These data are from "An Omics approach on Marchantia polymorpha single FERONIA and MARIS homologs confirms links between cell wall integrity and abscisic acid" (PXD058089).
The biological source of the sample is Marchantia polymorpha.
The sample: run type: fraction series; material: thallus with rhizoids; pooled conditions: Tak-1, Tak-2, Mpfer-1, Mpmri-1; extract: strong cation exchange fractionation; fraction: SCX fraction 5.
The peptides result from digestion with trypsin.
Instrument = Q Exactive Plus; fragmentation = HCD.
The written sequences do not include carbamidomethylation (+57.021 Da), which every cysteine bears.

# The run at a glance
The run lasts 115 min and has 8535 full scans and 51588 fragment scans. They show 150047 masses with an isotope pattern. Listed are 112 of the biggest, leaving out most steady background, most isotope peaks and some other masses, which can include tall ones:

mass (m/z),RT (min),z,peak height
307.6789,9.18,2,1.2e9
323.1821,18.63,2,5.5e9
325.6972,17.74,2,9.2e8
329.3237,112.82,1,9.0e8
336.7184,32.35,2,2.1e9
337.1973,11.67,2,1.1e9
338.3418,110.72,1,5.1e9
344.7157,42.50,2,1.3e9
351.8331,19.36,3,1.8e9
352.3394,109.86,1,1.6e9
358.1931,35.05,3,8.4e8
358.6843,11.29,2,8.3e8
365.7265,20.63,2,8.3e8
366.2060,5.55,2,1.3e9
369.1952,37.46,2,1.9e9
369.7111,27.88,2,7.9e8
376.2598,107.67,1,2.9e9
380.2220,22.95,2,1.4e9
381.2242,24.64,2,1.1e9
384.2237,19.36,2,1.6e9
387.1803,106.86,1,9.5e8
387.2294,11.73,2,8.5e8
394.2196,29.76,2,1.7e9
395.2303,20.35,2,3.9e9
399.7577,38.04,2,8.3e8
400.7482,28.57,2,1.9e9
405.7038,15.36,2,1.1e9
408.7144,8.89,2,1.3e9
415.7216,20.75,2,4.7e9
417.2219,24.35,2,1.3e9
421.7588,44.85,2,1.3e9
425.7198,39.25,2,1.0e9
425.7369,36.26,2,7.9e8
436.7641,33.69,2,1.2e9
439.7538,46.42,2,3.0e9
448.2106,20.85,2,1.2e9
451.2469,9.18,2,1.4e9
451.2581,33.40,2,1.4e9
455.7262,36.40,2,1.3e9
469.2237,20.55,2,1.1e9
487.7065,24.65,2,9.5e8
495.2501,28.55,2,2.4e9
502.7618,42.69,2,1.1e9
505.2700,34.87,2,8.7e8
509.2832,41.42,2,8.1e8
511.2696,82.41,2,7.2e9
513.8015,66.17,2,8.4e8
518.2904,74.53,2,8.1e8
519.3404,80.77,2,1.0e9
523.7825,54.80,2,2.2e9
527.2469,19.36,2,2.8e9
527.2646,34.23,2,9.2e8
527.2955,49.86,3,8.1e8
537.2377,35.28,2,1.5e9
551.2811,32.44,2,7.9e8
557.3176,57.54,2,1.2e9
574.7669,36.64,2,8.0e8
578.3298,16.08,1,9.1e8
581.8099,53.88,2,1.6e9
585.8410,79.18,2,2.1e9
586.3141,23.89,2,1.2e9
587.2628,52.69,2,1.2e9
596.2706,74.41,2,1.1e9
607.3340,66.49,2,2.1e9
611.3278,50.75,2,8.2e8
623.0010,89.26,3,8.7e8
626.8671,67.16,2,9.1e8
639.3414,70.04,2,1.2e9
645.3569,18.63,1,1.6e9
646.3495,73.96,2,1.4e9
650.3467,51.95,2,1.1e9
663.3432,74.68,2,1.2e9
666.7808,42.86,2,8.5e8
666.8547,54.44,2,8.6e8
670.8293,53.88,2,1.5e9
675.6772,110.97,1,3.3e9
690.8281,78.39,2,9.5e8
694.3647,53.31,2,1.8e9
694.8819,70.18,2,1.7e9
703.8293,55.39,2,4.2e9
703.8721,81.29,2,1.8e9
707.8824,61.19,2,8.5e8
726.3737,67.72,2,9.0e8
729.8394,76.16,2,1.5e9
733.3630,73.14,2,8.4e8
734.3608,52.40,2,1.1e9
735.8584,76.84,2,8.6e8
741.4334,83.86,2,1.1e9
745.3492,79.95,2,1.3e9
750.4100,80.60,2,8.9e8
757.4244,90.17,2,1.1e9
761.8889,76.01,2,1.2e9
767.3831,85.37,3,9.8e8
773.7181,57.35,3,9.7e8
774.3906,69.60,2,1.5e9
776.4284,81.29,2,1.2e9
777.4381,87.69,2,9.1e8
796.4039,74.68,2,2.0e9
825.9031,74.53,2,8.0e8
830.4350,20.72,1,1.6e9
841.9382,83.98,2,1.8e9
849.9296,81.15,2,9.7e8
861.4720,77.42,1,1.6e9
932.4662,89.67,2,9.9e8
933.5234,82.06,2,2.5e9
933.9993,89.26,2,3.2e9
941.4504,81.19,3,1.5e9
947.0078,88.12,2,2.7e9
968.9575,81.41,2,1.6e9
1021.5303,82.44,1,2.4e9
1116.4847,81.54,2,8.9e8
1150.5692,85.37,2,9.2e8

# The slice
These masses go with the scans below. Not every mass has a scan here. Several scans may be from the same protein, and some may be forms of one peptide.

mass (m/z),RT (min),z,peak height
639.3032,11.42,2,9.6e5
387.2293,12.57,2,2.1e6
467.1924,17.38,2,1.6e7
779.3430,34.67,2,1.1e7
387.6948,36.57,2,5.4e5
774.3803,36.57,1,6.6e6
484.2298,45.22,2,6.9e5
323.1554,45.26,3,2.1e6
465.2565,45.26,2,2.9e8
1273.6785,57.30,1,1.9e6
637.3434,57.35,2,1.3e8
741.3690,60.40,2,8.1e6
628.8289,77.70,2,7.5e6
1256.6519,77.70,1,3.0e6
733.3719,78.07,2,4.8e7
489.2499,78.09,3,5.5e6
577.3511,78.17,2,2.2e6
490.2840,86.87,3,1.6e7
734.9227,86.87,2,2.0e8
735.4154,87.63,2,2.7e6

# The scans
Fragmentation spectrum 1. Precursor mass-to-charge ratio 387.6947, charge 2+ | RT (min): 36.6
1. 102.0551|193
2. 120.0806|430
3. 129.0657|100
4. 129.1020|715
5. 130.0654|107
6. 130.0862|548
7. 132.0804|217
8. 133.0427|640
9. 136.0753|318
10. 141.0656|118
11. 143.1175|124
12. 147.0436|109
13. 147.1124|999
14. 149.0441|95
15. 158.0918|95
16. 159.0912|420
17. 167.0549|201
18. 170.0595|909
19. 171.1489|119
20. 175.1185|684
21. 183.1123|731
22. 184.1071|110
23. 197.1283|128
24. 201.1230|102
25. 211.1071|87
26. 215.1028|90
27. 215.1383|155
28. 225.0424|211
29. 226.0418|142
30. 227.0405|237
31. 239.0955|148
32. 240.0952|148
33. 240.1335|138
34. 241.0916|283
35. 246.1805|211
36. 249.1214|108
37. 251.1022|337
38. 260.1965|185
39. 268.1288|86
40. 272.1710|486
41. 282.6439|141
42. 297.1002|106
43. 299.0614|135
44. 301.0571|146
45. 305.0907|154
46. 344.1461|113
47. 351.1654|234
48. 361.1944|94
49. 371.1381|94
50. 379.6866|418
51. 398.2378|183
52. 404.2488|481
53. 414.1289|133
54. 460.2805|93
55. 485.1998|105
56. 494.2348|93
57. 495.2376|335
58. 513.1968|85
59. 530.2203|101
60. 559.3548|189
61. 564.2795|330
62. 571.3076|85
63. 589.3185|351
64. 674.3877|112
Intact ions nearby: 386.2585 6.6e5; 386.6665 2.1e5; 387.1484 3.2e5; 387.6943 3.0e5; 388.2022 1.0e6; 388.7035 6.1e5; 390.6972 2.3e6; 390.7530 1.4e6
Sequence: (pyro)-QVCGSLK
Assignment confidence: very likely
Source protein: ATP synthase subunit alpha, mitochondrial (ATPA, P26854)
Interpreted peaks: 129.1020 is y1-H2O, 130.0862 is y1-NH3, 133.0427 is immonium C(cam), 147.1124 is y1, 183.1123 is a2, 211.1071 is b2, 260.1965 is y2, 282.6439 is y5²⁺, 305.0907 is int CGS, 371.1381 is b3, 404.2488 is y4, 564.2795 is y5

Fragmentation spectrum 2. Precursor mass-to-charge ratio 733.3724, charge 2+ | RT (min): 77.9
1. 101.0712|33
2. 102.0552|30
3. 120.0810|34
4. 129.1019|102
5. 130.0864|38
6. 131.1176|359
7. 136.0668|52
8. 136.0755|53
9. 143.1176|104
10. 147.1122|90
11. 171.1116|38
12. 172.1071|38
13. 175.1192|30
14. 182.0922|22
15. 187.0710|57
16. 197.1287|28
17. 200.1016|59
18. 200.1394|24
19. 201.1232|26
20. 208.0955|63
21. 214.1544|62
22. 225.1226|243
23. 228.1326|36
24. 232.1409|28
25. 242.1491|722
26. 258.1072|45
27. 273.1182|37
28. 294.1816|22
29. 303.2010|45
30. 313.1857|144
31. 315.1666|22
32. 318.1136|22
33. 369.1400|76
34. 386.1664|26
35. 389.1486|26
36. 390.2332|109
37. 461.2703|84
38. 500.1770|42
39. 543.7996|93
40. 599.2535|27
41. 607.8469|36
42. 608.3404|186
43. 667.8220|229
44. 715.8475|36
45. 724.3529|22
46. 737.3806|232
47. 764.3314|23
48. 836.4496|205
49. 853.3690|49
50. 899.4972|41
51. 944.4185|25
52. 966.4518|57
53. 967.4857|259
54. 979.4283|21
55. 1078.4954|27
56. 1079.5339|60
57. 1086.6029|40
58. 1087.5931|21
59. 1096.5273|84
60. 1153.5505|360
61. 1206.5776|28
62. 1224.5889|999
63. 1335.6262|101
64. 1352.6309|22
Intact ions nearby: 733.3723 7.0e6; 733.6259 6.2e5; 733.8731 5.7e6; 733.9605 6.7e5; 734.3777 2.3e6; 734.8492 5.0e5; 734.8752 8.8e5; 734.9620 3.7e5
Sequence: IQAGEMVEFASGVK
Assignment confidence: near certain
Source protein: ATP synthase subunit alpha, mitochondrial (ATPA, P26854)
Interpreted peaks: 101.0712 is immonium Q, 102.0552 is immonium E, 120.0810 is immonium F, 129.1019 is y1-H2O, 130.0864 is y1-NH3, 147.1122 is y1, 172.1071 is int QA-CO, 187.0710 is int GE, 200.1016 is int QA, 214.1544 is a2, 225.1226 is b2-NH3, 242.1491 is b2, 258.1072 is int AGE, 303.2010 is y3, 313.1857 is b3, 315.1666 is int ASGV, 386.1664 is int QAGE, 389.1486 is int AGEM, 390.2332 is y4, 461.2703 is y5, 608.3404 is y6, 667.8220 is y13-H2O²⁺, 737.3806 is y7, 836.4496 is y8, 967.4857 is y9, 1096.5273 is y10, 1153.5505 is y11, 1206.5776 is y12-H2O, 1224.5889 is y12, 1335.6262 is y13-NH3

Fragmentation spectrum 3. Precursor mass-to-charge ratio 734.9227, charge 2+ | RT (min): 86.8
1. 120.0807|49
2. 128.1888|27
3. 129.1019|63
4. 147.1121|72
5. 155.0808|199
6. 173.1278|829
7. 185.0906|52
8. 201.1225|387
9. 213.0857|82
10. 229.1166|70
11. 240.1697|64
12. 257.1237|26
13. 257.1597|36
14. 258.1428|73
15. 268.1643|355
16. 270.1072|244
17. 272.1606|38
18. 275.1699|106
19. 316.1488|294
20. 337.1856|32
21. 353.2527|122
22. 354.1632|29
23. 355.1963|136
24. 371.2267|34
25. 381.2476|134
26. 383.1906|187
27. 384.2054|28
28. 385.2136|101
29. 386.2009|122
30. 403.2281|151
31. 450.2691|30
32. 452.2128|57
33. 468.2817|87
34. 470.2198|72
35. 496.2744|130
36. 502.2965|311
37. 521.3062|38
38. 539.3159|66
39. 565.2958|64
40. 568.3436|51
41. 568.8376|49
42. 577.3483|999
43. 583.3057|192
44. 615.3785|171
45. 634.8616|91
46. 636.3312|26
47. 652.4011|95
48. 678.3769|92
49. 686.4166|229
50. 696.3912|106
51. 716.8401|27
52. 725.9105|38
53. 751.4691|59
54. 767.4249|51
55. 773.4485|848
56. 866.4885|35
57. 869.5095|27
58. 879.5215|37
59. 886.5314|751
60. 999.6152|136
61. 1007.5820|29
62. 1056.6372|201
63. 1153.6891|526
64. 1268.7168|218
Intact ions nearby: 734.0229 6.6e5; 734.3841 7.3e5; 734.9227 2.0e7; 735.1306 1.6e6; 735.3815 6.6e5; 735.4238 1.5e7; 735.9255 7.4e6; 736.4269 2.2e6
Sequence: SIDPGLLSAIVQQK
Assignment confidence: near certain
Source protein: ATP synthase subunit alpha, mitochondrial (ATPA, P26854)
Interpreted peaks: 129.1019 is y1-H2O, 147.1121 is y1, 155.0808 is int PG, 173.1278 is a2, 185.0906 is int DP-CO, 201.1225 is b2, 213.0857 is int DP, 229.1166 is int ID, 257.1237 is int QQ, 257.1597 is y2-H2O, 258.1428 is y2-NH3, 268.1643 is int PGL, 270.1072 is int DPG, 272.1606 is int LSA, 275.1699 is y2, 316.1488 is b3, 371.2267 is int GLLS, 381.2476 is int PGLL, 383.1906 is int IDPG, 386.2009 is y3-NH3, 403.2281 is y3, 452.2128 is b5-H2O, 468.2817 is int PGLLS, 470.2198 is b5, 502.2965 is y4, 539.3159 is int PGLLSA, 565.2958 is b6-H2O, 568.3436 is y11-H2O²⁺, 568.8376 is y11-NH3²⁺, 577.3483 is y11²⁺, 583.3057 is b6, 615.3785 is y5, 634.8616 is y12²⁺, 678.3769 is b7-H2O, 686.4166 is y6, 696.3912 is b7, 725.9105 is prec-H2O²⁺, 773.4485 is y7, 869.5095 is y8-NH3, 886.5314 is y8, 999.6152 is y9, 1056.6372 is y10, 1153.6891 is y11, 1268.7168 is y12

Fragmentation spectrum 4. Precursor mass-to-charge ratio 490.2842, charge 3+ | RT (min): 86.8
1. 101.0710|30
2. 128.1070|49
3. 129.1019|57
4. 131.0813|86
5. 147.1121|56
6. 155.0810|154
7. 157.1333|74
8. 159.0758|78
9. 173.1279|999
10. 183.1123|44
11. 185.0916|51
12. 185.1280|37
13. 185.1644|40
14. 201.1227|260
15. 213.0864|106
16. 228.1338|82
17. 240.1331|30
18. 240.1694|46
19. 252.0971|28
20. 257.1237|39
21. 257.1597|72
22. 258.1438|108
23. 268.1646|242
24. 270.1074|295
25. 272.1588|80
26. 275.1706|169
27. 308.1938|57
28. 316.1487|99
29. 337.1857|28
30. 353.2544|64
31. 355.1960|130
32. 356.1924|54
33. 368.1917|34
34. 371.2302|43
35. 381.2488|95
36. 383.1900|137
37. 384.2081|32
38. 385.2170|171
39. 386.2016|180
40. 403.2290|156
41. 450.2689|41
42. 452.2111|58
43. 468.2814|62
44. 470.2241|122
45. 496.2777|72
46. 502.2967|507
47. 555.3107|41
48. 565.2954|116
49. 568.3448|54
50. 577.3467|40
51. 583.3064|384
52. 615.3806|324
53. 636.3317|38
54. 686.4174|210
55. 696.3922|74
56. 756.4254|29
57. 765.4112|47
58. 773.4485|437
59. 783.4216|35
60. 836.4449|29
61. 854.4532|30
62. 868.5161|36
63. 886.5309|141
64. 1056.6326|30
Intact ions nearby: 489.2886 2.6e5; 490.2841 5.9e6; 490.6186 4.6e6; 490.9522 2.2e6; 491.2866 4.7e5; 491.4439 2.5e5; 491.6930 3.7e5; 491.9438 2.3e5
The same neutral mass as scan 3, at another charge and at about the same time. The peaks in common include that scan's y3, y4, y5, y6, y7, y8, y10 and y11²⁺.
Sequence: SIDPGLLSAIVQQK
Assignment confidence: near certain
Source protein: ATP synthase subunit alpha, mitochondrial (ATPA, P26854)
Interpreted peaks: 101.0710 is immonium Q, 129.1019 is y1-H2O, 131.0813 is int SA-CO, 147.1121 is y1, 155.0810 is int PG, 157.1333 is int AI-CO, 159.0758 is int SA, 173.1279 is a2, 183.1123 is b2-H2O, 185.0916 is int DP-CO, 185.1280 is int AI, 201.1227 is b2, 213.0864 is int DP, 228.1338 is int VQ, 257.1237 is int QQ, 257.1597 is y2-H2O, 258.1438 is y2-NH3, 268.1646 is int PGL, 270.1074 is int DPG, 272.1588 is int LSA, 275.1706 is y2, 308.1938 is y5²⁺, 316.1487 is b3, 356.1924 is int VQQ, 371.2302 is int GLLS, 381.2488 is int PGLL, 383.1900 is int IDPG, 385.2170 is y3-H2O, 386.2016 is y3-NH3, 403.2290 is y3, 452.2111 is b5-H2O, 468.2814 is int PGLLS, 470.2241 is b5, 502.2967 is y4, 555.3107 is a6, 565.2954 is b6-H2O, 568.3448 is y11-H2O²⁺, 577.3467 is y11²⁺, 583.3064 is b6, 615.3806 is y5, 686.4174 is y6, 696.3922 is b7, 756.4254 is y7-NH3, 765.4112 is b8-H2O, 773.4485 is y7, 783.4216 is b8, 836.4449 is b9-H2O, 854.4532 is b9, 868.5161 is y8-H2O, 886.5309 is y8, 1056.6326 is y10

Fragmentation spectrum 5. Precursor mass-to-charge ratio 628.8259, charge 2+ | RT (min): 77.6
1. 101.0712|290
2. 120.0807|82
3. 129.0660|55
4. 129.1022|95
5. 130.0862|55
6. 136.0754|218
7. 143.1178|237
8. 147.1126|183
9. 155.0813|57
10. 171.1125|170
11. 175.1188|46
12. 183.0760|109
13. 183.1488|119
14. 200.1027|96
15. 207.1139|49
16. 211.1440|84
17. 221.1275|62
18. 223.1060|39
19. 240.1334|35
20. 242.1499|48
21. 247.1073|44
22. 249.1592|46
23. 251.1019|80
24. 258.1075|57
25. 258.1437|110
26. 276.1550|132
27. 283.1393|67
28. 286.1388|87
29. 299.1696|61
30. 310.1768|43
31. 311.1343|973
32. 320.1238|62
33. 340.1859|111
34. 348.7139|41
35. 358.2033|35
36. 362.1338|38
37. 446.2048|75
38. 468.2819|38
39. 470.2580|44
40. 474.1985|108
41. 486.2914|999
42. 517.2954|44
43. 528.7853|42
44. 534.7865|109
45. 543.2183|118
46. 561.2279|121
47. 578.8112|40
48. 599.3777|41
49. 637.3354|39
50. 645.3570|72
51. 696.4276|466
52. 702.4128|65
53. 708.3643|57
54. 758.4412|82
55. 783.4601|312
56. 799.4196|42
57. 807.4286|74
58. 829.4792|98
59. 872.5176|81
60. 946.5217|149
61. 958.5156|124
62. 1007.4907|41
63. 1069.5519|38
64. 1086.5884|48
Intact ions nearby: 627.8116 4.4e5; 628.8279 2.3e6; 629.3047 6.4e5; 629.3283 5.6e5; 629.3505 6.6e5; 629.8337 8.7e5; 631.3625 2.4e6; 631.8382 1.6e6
Sequence: (pyro)-QAQYSPIPIEK
Assignment confidence: very likely
Source protein: ATP synthase subunit alpha, mitochondrial (ATPA, P26854)
Interpreted peaks: 101.0712 is immonium Q, 129.1022 is y1-H2O, 130.0862 is y1-NH3, 136.0754 is immonium Y, 147.1126 is y1, 155.0813 is a2, 183.0760 is b2, 183.1488 is int PI-CO, 200.1027 is int AQ, 211.1440 is int PI, 223.1060 is int YS-CO, 251.1019 is int YS, 258.1437 is y2-H2O, 276.1550 is y2, 283.1393 is a3, 311.1343 is b3, 340.1859 is int PIE, 348.7139 is y6²⁺, 446.2048 is a4, 468.2819 is y4-H2O, 474.1985 is b4, 486.2914 is y4, 528.7853 is y9-H2O²⁺, 543.2183 is b5-H2O, 561.2279 is b5, 599.3777 is y5, 696.4276 is y6, 783.4601 is y7, 946.5217 is y8

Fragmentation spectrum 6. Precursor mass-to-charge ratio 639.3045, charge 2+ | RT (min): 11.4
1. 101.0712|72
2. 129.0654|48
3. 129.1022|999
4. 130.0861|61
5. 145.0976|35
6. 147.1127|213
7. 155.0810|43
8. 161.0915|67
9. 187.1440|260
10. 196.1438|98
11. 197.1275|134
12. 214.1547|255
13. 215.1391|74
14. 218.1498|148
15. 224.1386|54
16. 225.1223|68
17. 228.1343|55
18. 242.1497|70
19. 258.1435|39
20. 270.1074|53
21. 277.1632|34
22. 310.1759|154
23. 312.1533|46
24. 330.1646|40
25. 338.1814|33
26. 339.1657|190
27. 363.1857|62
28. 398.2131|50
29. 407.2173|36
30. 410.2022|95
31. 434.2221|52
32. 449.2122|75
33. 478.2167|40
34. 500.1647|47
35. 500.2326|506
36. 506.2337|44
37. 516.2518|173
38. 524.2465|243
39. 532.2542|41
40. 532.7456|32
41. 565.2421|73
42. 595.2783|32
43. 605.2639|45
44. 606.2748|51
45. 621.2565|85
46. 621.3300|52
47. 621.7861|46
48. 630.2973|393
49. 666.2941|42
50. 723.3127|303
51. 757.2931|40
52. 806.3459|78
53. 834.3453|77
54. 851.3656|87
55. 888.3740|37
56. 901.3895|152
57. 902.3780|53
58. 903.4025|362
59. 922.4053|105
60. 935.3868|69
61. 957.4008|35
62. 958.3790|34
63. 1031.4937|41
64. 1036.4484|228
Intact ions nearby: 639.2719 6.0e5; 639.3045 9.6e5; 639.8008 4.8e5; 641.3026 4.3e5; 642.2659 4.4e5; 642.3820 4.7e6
Sequence: QINAQGTSDSEK
Assignment confidence: near certain
Source protein: ATP synthase subunit alpha, mitochondrial (ATPA, P26854)
Interpreted peaks: 101.0712 is a1, 129.1022 is y1-H2O, 130.0861 is y1-NH3, 147.1127 is y1, 214.1547 is a2, 224.1386 is b2-H2O, 225.1223 is b2-NH3, 242.1497 is b2, 258.1435 is y2-H2O, 338.1814 is b3-H2O, 339.1657 is b3-NH3, 363.1857 is y3, 410.2022 is b4-NH3, 478.2167 is y4, 565.2421 is y5, 595.2783 is b6-NH3, 630.2973 is prec-H2O²⁺, 666.2941 is y6, 723.3127 is y7, 834.3453 is y8-NH3, 851.3656 is y8, 922.4053 is y9, 1036.4484 is y10

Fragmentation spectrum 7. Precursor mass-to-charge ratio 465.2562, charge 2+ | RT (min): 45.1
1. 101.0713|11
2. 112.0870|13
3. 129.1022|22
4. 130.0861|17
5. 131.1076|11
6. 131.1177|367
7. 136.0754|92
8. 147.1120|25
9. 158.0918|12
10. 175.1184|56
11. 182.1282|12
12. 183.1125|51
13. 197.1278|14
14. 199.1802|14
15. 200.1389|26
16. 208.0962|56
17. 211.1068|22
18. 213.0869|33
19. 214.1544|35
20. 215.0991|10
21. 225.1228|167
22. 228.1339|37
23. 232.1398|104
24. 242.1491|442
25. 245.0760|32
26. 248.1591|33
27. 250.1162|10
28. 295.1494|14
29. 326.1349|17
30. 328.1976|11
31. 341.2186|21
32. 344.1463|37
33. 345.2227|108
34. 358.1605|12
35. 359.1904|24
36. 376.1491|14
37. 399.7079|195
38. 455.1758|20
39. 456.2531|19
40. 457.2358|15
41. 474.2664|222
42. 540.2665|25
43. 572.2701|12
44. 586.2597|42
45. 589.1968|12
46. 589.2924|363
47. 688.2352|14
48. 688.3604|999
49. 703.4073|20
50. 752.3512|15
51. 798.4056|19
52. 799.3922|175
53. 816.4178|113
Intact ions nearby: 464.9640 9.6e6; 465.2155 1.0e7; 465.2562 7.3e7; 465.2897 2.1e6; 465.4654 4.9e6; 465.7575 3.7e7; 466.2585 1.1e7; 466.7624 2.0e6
Sequence: LQVDEIGR
Assignment confidence: near certain
Source protein: ATP synthase subunit alpha, mitochondrial (ATPA, P26854)
Interpreted peaks: 101.0713 is immonium Q, 112.0870 is immonium R-NH3, 158.0918 is y1-NH3, 175.1184 is y1, 200.1389 is int QV-CO, 214.1544 is a2, 225.1228 is b2-NH3, 228.1339 is int QV, 232.1398 is y2, 242.1491 is b2, 245.0760 is int DE, 295.1494 is y5²⁺, 326.1349 is int VDE-H2O, 328.1976 is y3-NH3, 341.2186 is b3, 344.1463 is int VDE, 345.2227 is y3, 358.1605 is int DEI, 399.7079 is y7-H2O²⁺, 456.2531 is y4-H2O, 457.2358 is y4-NH3, 474.2664 is y4, 572.2701 is y5-NH3, 589.2924 is y5, 688.3604 is y6, 798.4056 is y7-H2O, 799.3922 is y7-NH3, 816.4178 is y7

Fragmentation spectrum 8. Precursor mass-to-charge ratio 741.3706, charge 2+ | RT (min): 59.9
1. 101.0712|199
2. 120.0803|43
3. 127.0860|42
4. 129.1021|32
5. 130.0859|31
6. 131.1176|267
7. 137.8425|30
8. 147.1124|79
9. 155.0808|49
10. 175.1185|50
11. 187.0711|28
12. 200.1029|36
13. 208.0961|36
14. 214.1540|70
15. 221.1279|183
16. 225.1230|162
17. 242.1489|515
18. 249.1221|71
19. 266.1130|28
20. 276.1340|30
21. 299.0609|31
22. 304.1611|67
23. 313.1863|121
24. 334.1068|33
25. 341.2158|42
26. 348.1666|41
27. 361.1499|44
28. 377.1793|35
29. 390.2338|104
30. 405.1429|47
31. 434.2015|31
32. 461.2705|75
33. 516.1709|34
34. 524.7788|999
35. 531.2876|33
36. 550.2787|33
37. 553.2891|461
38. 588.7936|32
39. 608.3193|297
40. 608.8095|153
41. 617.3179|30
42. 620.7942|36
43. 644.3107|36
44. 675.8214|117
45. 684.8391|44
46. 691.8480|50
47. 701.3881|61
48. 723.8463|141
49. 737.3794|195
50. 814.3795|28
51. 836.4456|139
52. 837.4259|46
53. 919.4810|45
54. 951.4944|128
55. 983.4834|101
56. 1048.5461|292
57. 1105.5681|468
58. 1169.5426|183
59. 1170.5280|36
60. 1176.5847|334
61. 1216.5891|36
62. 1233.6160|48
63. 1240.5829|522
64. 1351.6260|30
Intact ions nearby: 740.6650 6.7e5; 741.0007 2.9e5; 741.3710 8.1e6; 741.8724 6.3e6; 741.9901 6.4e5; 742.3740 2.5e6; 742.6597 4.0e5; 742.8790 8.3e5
Compared with scan 2, this peptide measures about 16.00 Da heavier. The peaks in common include that scan's b2, b3, y1, y4, y5, y7 and y8. Moved by the same mass: scan 2's y9 to 983.4834, y11 to 1169.5426, y12 to 1240.5829.
Sequence: IQAGEM(ox)VEFASGVK
Assignment confidence: near certain
Source protein: ATP synthase subunit alpha, mitochondrial (ATPA, P26854)
Interpreted peaks: 101.0712 is immonium Q, 120.0803 is immonium F, 129.1021 is y1-H2O, 130.0859 is y1-NH3, 147.1124 is y1, 214.1540 is a2, 225.1230 is b2-NH3, 242.1489 is b2, 313.1863 is b3, 334.1068 is int GEM(ox), 390.2338 is y4, 405.1429 is int AGEM(ox), 461.2705 is y5, 588.7936 is y12-CH4SO²⁺, 620.7942 is y12²⁺, 675.8214 is y13-H2O²⁺, 737.3794 is y7, 836.4456 is y8, 919.4810 is y9-CH4SO, 983.4834 is y9, 1169.5426 is y11, 1176.5847 is y12-CH4SO, 1240.5829 is y12, 1351.6260 is y13-NH3

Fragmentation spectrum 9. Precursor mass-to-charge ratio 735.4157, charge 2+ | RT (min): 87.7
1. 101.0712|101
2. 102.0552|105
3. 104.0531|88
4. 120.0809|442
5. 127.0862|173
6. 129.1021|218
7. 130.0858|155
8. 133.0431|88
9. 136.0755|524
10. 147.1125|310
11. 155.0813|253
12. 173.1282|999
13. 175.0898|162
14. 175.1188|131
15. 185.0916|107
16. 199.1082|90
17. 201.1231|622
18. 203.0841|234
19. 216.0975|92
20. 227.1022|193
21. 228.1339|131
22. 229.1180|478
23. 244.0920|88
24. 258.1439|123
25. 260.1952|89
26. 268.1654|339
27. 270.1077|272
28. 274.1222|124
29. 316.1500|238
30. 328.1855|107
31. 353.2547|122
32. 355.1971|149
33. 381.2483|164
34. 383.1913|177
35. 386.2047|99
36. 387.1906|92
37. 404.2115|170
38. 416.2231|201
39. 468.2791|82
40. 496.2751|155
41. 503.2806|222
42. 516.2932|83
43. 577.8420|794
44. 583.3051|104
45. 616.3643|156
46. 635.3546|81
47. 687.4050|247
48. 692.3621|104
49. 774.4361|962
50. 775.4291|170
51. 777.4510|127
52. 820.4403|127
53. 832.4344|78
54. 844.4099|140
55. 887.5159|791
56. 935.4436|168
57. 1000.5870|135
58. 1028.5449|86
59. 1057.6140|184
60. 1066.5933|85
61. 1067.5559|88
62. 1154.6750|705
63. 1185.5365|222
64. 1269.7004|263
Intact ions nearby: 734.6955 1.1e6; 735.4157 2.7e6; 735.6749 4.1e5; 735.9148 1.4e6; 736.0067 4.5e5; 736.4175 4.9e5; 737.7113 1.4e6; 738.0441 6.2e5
Compared with scan 3, this peptide measures about 0.99 Da heavier. Recurring here: scan 3's b2, b3, b6 and y1. Moved by the same mass: that scan's y3 to 404.2115, y4 to 503.2806, y5 to 616.3643, y6 to 687.4050, y7 to 774.4361.
Sequence: SIDPGLLSAIVQQ(deam)K
Assignment confidence: likely
Other candidates: SIDPGLLSAIVQ(deam)QK, long shot
The doubt is over which residue is modified.
Source protein: ATP synthase subunit alpha, mitochondrial (ATPA, P26854)
Interpreted peaks (top candidate): 101.0712 is immonium Q, 127.0862 is int PG-CO, 129.1021 is y1-H2O, 130.0858 is y1-NH3, 147.1125 is y1, 155.0813 is int PG, 173.1282 is a2, 201.1231 is b2, 228.1339 is int VQ, 229.1180 is int ID, 258.1439 is y2-H2O, 268.1654 is int PGL, 270.1077 is int DPG, 316.1500 is b3, 381.2483 is int PGLL, 383.1913 is int IDPG, 386.2047 is y3-H2O, 387.1906 is y3-NH3, 404.2115 is y3, 468.2791 is int PGLLS, 503.2806 is y4, 577.8420 is y11²⁺, 583.3051 is b6, 616.3643 is y5, 635.3546 is y12²⁺, 687.4050 is y6, 774.4361 is y7, 887.5159 is y8, 1000.5870 is y9, 1057.6140 is y10, 1154.6750 is y11, 1269.7004 is y12

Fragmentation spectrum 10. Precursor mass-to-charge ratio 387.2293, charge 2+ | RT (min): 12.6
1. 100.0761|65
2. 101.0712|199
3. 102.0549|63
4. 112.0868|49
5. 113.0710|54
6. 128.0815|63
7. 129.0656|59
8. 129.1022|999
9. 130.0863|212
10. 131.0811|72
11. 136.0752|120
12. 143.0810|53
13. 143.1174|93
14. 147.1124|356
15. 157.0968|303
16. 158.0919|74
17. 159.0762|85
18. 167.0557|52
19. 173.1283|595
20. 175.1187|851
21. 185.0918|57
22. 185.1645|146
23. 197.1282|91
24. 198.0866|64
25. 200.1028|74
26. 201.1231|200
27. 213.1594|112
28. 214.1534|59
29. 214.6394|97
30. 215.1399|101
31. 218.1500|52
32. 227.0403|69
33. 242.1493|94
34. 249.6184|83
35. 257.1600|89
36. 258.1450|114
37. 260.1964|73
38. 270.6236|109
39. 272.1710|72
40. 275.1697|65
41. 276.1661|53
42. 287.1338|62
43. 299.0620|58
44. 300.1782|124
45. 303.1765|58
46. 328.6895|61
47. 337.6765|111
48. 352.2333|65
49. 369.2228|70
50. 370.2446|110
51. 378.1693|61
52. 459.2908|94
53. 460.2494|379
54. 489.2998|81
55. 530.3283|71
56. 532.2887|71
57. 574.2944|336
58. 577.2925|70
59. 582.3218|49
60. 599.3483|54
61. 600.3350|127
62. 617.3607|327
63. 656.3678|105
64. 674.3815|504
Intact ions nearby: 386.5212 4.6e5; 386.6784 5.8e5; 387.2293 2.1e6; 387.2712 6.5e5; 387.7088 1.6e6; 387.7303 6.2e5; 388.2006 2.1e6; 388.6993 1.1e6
Sequence: VGSAAQLK
Assignment confidence: toss-up
Other candidates: VGSAAQIK, toss-up
Mass alone cannot separate the I and L versions.
Source protein: ATP synthase subunit alpha, mitochondrial (ATPA, P26854)
Interpreted peaks (top candidate): 101.0712 is immonium Q, 129.1022 is a2, 130.0863 is y1-NH3, 147.1124 is y1, 157.0968 is b2, 260.1964 is y2, 287.1338 is int GSAA, 300.1782 is y6-H2O²⁺, 328.6895 is y7-H2O²⁺, 370.2446 is y3-H2O, 459.2908 is y4, 530.3283 is y5, 599.3483 is y6-H2O, 600.3350 is y6-NH3, 617.3607 is y6, 656.3678 is y7-H2O, 674.3815 is y7

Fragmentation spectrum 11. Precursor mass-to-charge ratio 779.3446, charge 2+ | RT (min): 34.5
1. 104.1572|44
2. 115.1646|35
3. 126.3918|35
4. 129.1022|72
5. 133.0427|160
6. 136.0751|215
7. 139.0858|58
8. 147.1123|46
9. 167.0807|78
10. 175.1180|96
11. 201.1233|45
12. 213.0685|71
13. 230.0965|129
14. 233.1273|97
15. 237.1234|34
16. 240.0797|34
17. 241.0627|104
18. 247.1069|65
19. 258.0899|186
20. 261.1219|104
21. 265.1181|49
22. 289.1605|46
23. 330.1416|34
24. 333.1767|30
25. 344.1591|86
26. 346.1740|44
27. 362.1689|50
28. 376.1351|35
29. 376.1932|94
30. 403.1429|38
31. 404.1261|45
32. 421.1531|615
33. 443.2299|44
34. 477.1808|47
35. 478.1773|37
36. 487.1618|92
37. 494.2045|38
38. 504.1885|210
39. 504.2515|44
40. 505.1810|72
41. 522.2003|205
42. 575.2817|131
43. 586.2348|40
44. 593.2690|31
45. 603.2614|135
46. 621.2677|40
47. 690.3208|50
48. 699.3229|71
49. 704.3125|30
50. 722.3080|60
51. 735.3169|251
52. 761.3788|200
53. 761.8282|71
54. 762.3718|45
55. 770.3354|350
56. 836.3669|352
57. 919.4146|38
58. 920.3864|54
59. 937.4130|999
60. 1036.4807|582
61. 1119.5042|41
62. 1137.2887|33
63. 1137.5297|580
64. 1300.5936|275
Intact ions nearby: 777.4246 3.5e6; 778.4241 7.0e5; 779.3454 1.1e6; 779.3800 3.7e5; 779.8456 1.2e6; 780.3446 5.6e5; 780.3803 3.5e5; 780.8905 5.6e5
Sequence: CPYTVTTCAQSNR
Assignment confidence: near certain
Source protein: Thaumatin-like protein (AXG93_2841s1270, A0A176WTI6)
Interpreted peaks: 133.0427 is a1, 136.0751 is immonium Y, 175.1180 is y1, 201.1233 is int TV, 230.0965 is a2, 233.1273 is int PY-CO, 237.1234 is int YT-CO, 240.0797 is b2-H2O, 247.1069 is int YT-H2O, 258.0899 is b2, 261.1219 is int PY, 265.1181 is int YT, 289.1605 is y2, 330.1416 is int QSN, 344.1591 is int PYT-H2O, 362.1689 is int PYT, 376.1932 is y3, 403.1429 is b3-H2O, 421.1531 is b3, 494.2045 is a4, 504.1885 is b4-H2O, 504.2515 is y4, 522.2003 is b4, 593.2690 is a5, 603.2614 is b5-H2O, 621.2677 is b5, 690.3208 is y12-H2O²⁺, 699.3229 is y12²⁺, 735.3169 is y6, 770.3354 is prec-H2O²⁺, 836.3669 is y7, 920.3864 is y8-NH3, 937.4130 is y8, 1036.4807 is y9, 1137.5297 is y10, 1300.5936 is y11

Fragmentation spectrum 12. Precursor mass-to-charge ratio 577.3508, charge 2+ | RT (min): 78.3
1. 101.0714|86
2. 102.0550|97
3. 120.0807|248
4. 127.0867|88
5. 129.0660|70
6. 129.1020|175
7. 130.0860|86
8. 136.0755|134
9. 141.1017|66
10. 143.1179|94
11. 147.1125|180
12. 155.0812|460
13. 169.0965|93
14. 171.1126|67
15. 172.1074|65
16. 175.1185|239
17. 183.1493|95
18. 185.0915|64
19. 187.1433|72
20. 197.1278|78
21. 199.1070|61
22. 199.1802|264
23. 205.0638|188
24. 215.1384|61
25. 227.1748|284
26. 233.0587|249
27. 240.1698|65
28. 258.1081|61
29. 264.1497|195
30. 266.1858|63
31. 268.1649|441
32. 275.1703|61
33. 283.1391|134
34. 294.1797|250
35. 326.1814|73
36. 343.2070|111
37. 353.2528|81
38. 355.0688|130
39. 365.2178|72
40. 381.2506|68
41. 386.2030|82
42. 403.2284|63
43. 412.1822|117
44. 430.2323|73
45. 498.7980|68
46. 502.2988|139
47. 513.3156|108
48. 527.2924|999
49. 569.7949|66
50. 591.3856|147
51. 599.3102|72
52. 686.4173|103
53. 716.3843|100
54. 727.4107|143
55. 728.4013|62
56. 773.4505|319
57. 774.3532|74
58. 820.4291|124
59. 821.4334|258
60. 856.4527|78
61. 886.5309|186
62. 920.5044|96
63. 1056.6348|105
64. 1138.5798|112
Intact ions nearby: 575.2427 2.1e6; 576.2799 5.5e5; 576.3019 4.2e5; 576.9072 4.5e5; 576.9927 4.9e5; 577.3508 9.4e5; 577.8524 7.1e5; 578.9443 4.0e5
Against scan 4, the neutral mass is about 315.14 Da lighter. The peaks in common include scan 4's y1, y2, y3, y4, y6, y7, y8 and y10. Moved by the same mass: scan 4's b5 to 155.0812 (b2 here), b6 to 268.1649 (b3 here), b7 to 381.2506 (b4 here).
Sequence: PGLLSAIVQQK
Assignment confidence: near certain
Source protein: ATP synthase subunit alpha, mitochondrial (ATPA, P26854)
Interpreted peaks: 101.0714 is immonium Q, 127.0867 is a2, 129.1020 is y1-H2O, 130.0860 is y1-NH3, 147.1125 is y1, 155.0812 is b2, 240.1698 is a3, 268.1649 is b3, 275.1703 is y2, 353.2528 is a4, 381.2506 is b4, 386.2030 is y3-NH3, 403.2284 is y3, 502.2988 is y4, 686.4173 is y6, 773.4505 is y7, 886.5309 is y8, 1056.6348 is y10

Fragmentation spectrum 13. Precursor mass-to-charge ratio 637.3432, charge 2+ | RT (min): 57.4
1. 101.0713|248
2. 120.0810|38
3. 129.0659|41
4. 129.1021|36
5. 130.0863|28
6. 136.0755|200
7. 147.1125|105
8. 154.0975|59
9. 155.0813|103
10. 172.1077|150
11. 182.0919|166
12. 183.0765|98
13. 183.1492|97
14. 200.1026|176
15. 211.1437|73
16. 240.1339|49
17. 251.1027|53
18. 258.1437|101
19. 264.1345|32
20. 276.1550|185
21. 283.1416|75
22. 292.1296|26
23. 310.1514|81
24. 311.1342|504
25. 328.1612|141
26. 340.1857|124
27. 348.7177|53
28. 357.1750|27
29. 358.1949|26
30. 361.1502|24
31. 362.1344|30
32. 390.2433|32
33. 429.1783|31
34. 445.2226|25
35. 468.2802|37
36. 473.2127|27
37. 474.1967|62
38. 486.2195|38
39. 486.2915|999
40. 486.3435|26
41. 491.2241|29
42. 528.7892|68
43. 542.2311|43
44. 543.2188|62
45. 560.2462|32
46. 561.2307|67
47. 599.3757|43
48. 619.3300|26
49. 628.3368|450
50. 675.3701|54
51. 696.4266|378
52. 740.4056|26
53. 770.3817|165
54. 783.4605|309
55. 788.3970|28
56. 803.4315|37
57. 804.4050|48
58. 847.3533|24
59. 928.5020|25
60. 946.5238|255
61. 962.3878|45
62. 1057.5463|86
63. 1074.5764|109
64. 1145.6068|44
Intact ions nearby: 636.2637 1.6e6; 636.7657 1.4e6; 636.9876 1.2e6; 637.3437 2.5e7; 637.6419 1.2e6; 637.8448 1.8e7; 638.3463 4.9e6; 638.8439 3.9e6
Compared with scan 5, this peptide measures about 17.03 Da heavier. Recurring here: that scan's y1, y2, y4, y5, y6, y6²⁺, y7 and y8. Shifted by that mass: scan 5's b3 to 328.1612, b4 to 491.2241.
Sequence: QAQYSPIPIEK
Assignment confidence: near certain
Source protein: ATP synthase subunit alpha, mitochondrial (ATPA, P26854)
Interpreted peaks: 101.0713 is a1, 129.1021 is y1-H2O, 130.0863 is y1-NH3, 136.0755 is immonium Y, 147.1125 is y1, 172.1077 is a2, 182.0919 is b2-H2O, 183.0765 is b2-NH3, 183.1492 is int PI-CO, 200.1026 is b2, 211.1437 is int PI, 251.1027 is int YS, 258.1437 is y2-H2O, 264.1345 is int QY-CO, 276.1550 is y2, 292.1296 is int QY, 310.1514 is b3-H2O, 311.1342 is b3-NH3, 328.1612 is b3, 340.1857 is int PIE, 348.7177 is y6²⁺, 468.2802 is y4-H2O, 473.2127 is b4-H2O, 474.1967 is b4-NH3, 486.2915 is y4, 491.2241 is b4, 528.7892 is y9-H2O²⁺, 560.2462 is b5-H2O, 561.2307 is b5-NH3, 599.3757 is y5, 628.3368 is prec-H2O²⁺, 696.4266 is y6, 770.3817 is b7-H2O, 783.4605 is y7, 788.3970 is b7, 946.5238 is y8, 1057.5463 is y9-NH3, 1074.5764 is y9

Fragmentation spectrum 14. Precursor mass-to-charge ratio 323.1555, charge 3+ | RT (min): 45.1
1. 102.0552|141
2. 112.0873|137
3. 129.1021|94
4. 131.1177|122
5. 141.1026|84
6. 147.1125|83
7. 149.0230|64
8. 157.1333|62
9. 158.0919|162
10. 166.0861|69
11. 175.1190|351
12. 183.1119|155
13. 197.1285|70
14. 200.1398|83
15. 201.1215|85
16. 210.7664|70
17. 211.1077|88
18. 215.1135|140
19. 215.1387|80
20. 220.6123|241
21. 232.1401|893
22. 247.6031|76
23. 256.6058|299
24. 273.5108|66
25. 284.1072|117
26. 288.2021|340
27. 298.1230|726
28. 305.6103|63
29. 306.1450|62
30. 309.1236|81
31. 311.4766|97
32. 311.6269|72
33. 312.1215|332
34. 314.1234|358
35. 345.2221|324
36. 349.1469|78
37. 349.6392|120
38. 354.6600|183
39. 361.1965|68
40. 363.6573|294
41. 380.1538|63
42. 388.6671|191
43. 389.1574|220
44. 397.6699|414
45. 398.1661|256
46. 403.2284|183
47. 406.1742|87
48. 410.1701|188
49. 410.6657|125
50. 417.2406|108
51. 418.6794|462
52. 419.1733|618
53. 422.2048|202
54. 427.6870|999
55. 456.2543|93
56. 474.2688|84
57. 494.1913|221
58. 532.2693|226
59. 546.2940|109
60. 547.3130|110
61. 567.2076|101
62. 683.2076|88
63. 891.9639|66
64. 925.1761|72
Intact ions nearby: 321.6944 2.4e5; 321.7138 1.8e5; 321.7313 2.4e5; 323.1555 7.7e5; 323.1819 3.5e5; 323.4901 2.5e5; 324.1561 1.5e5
Compared with scan 7, the neutral mass is about 37.95 Da heavier. Shared peaks include scan 7's y1, y2, y3 and y4. Shifted by that mass, divided by the ion's charge: that scan's y5²⁺ to 314.1234.
Sequence: LQVDEIGR + a calcium ion in place of two protons (+37.947 Da) (site open)
Assignment confidence: very likely
Source protein: ATP synthase subunit alpha, mitochondrial (ATPA, P26854)
Interpreted peaks: 102.0552 is immonium E, 112.0873 is immonium R-NH3, 158.0919 is y1-NH3, 175.1190 is y1, 215.1135 is y2-NH3, 232.1401 is y2, 305.6103 is y5-NH3²⁺, 314.1234 is y5²⁺, 345.2221 is y3, 363.6573 is y6²⁺, 418.6794 is y7-H2O²⁺, 419.1733 is y7-NH3²⁺, 427.6870 is y7²⁺, 456.2543 is y4-H2O, 474.2688 is y4, 494.1913 is b4

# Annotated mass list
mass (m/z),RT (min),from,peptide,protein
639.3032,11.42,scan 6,QINAQGTSDSEK,ATPA
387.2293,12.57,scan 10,VGSAAQLK (I or L uncertain),ATPA
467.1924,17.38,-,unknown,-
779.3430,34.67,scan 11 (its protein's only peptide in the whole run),CPYTVTTCAQSNR,Thaumatin-like protein (A0A176WTI6) (rests on one peptide)
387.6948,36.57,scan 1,(pyro)-QVCGSLK,ATPA
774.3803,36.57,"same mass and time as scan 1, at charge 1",(pyro)-QVCGSLK,ATPA
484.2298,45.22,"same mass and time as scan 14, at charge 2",LQVDEIGR with a calcium ion in place of two protons (+37.947 Da) (unlocalised),ATPA
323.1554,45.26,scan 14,"LQVDEIGR and a calcium ion in place of two protons (+37.947 Da), position not fixed by the fragments",ATPA
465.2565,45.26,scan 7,LQVDEIGR,ATPA
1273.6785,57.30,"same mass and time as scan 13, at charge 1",QAQYSPIPIEK,ATPA
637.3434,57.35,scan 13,QAQYSPIPIEK,ATPA
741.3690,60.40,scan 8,IQAGEM(ox)VEFASGVK,ATPA
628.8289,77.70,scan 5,(pyro)-QAQYSPIPIEK,ATPA
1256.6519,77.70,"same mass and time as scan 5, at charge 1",(pyro)-QAQYSPIPIEK,ATPA
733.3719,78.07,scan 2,IQAGEMVEFASGVK,ATPA
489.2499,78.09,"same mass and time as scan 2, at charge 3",IQAGEMVEFASGVK,ATPA
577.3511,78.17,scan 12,PGLLSAIVQQK,ATPA
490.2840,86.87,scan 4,SIDPGLLSAIVQQK,ATPA
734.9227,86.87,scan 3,SIDPGLLSAIVQQK,ATPA
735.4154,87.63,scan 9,SIDPGLLSAIVQQ(deam)K (site uncertain),ATPA

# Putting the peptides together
- Scans 1, 2, 3, 4, 5, 6, 7, 8, 9, 10, 12, 13 and 14: 8 peptides of ATP synthase subunit alpha, mitochondrial (ATPA, P26854). These scans cover residues 24-31, 48-61, 189-200, 376-383, 387-393, 432-442 and 473-486 of its 513 residues.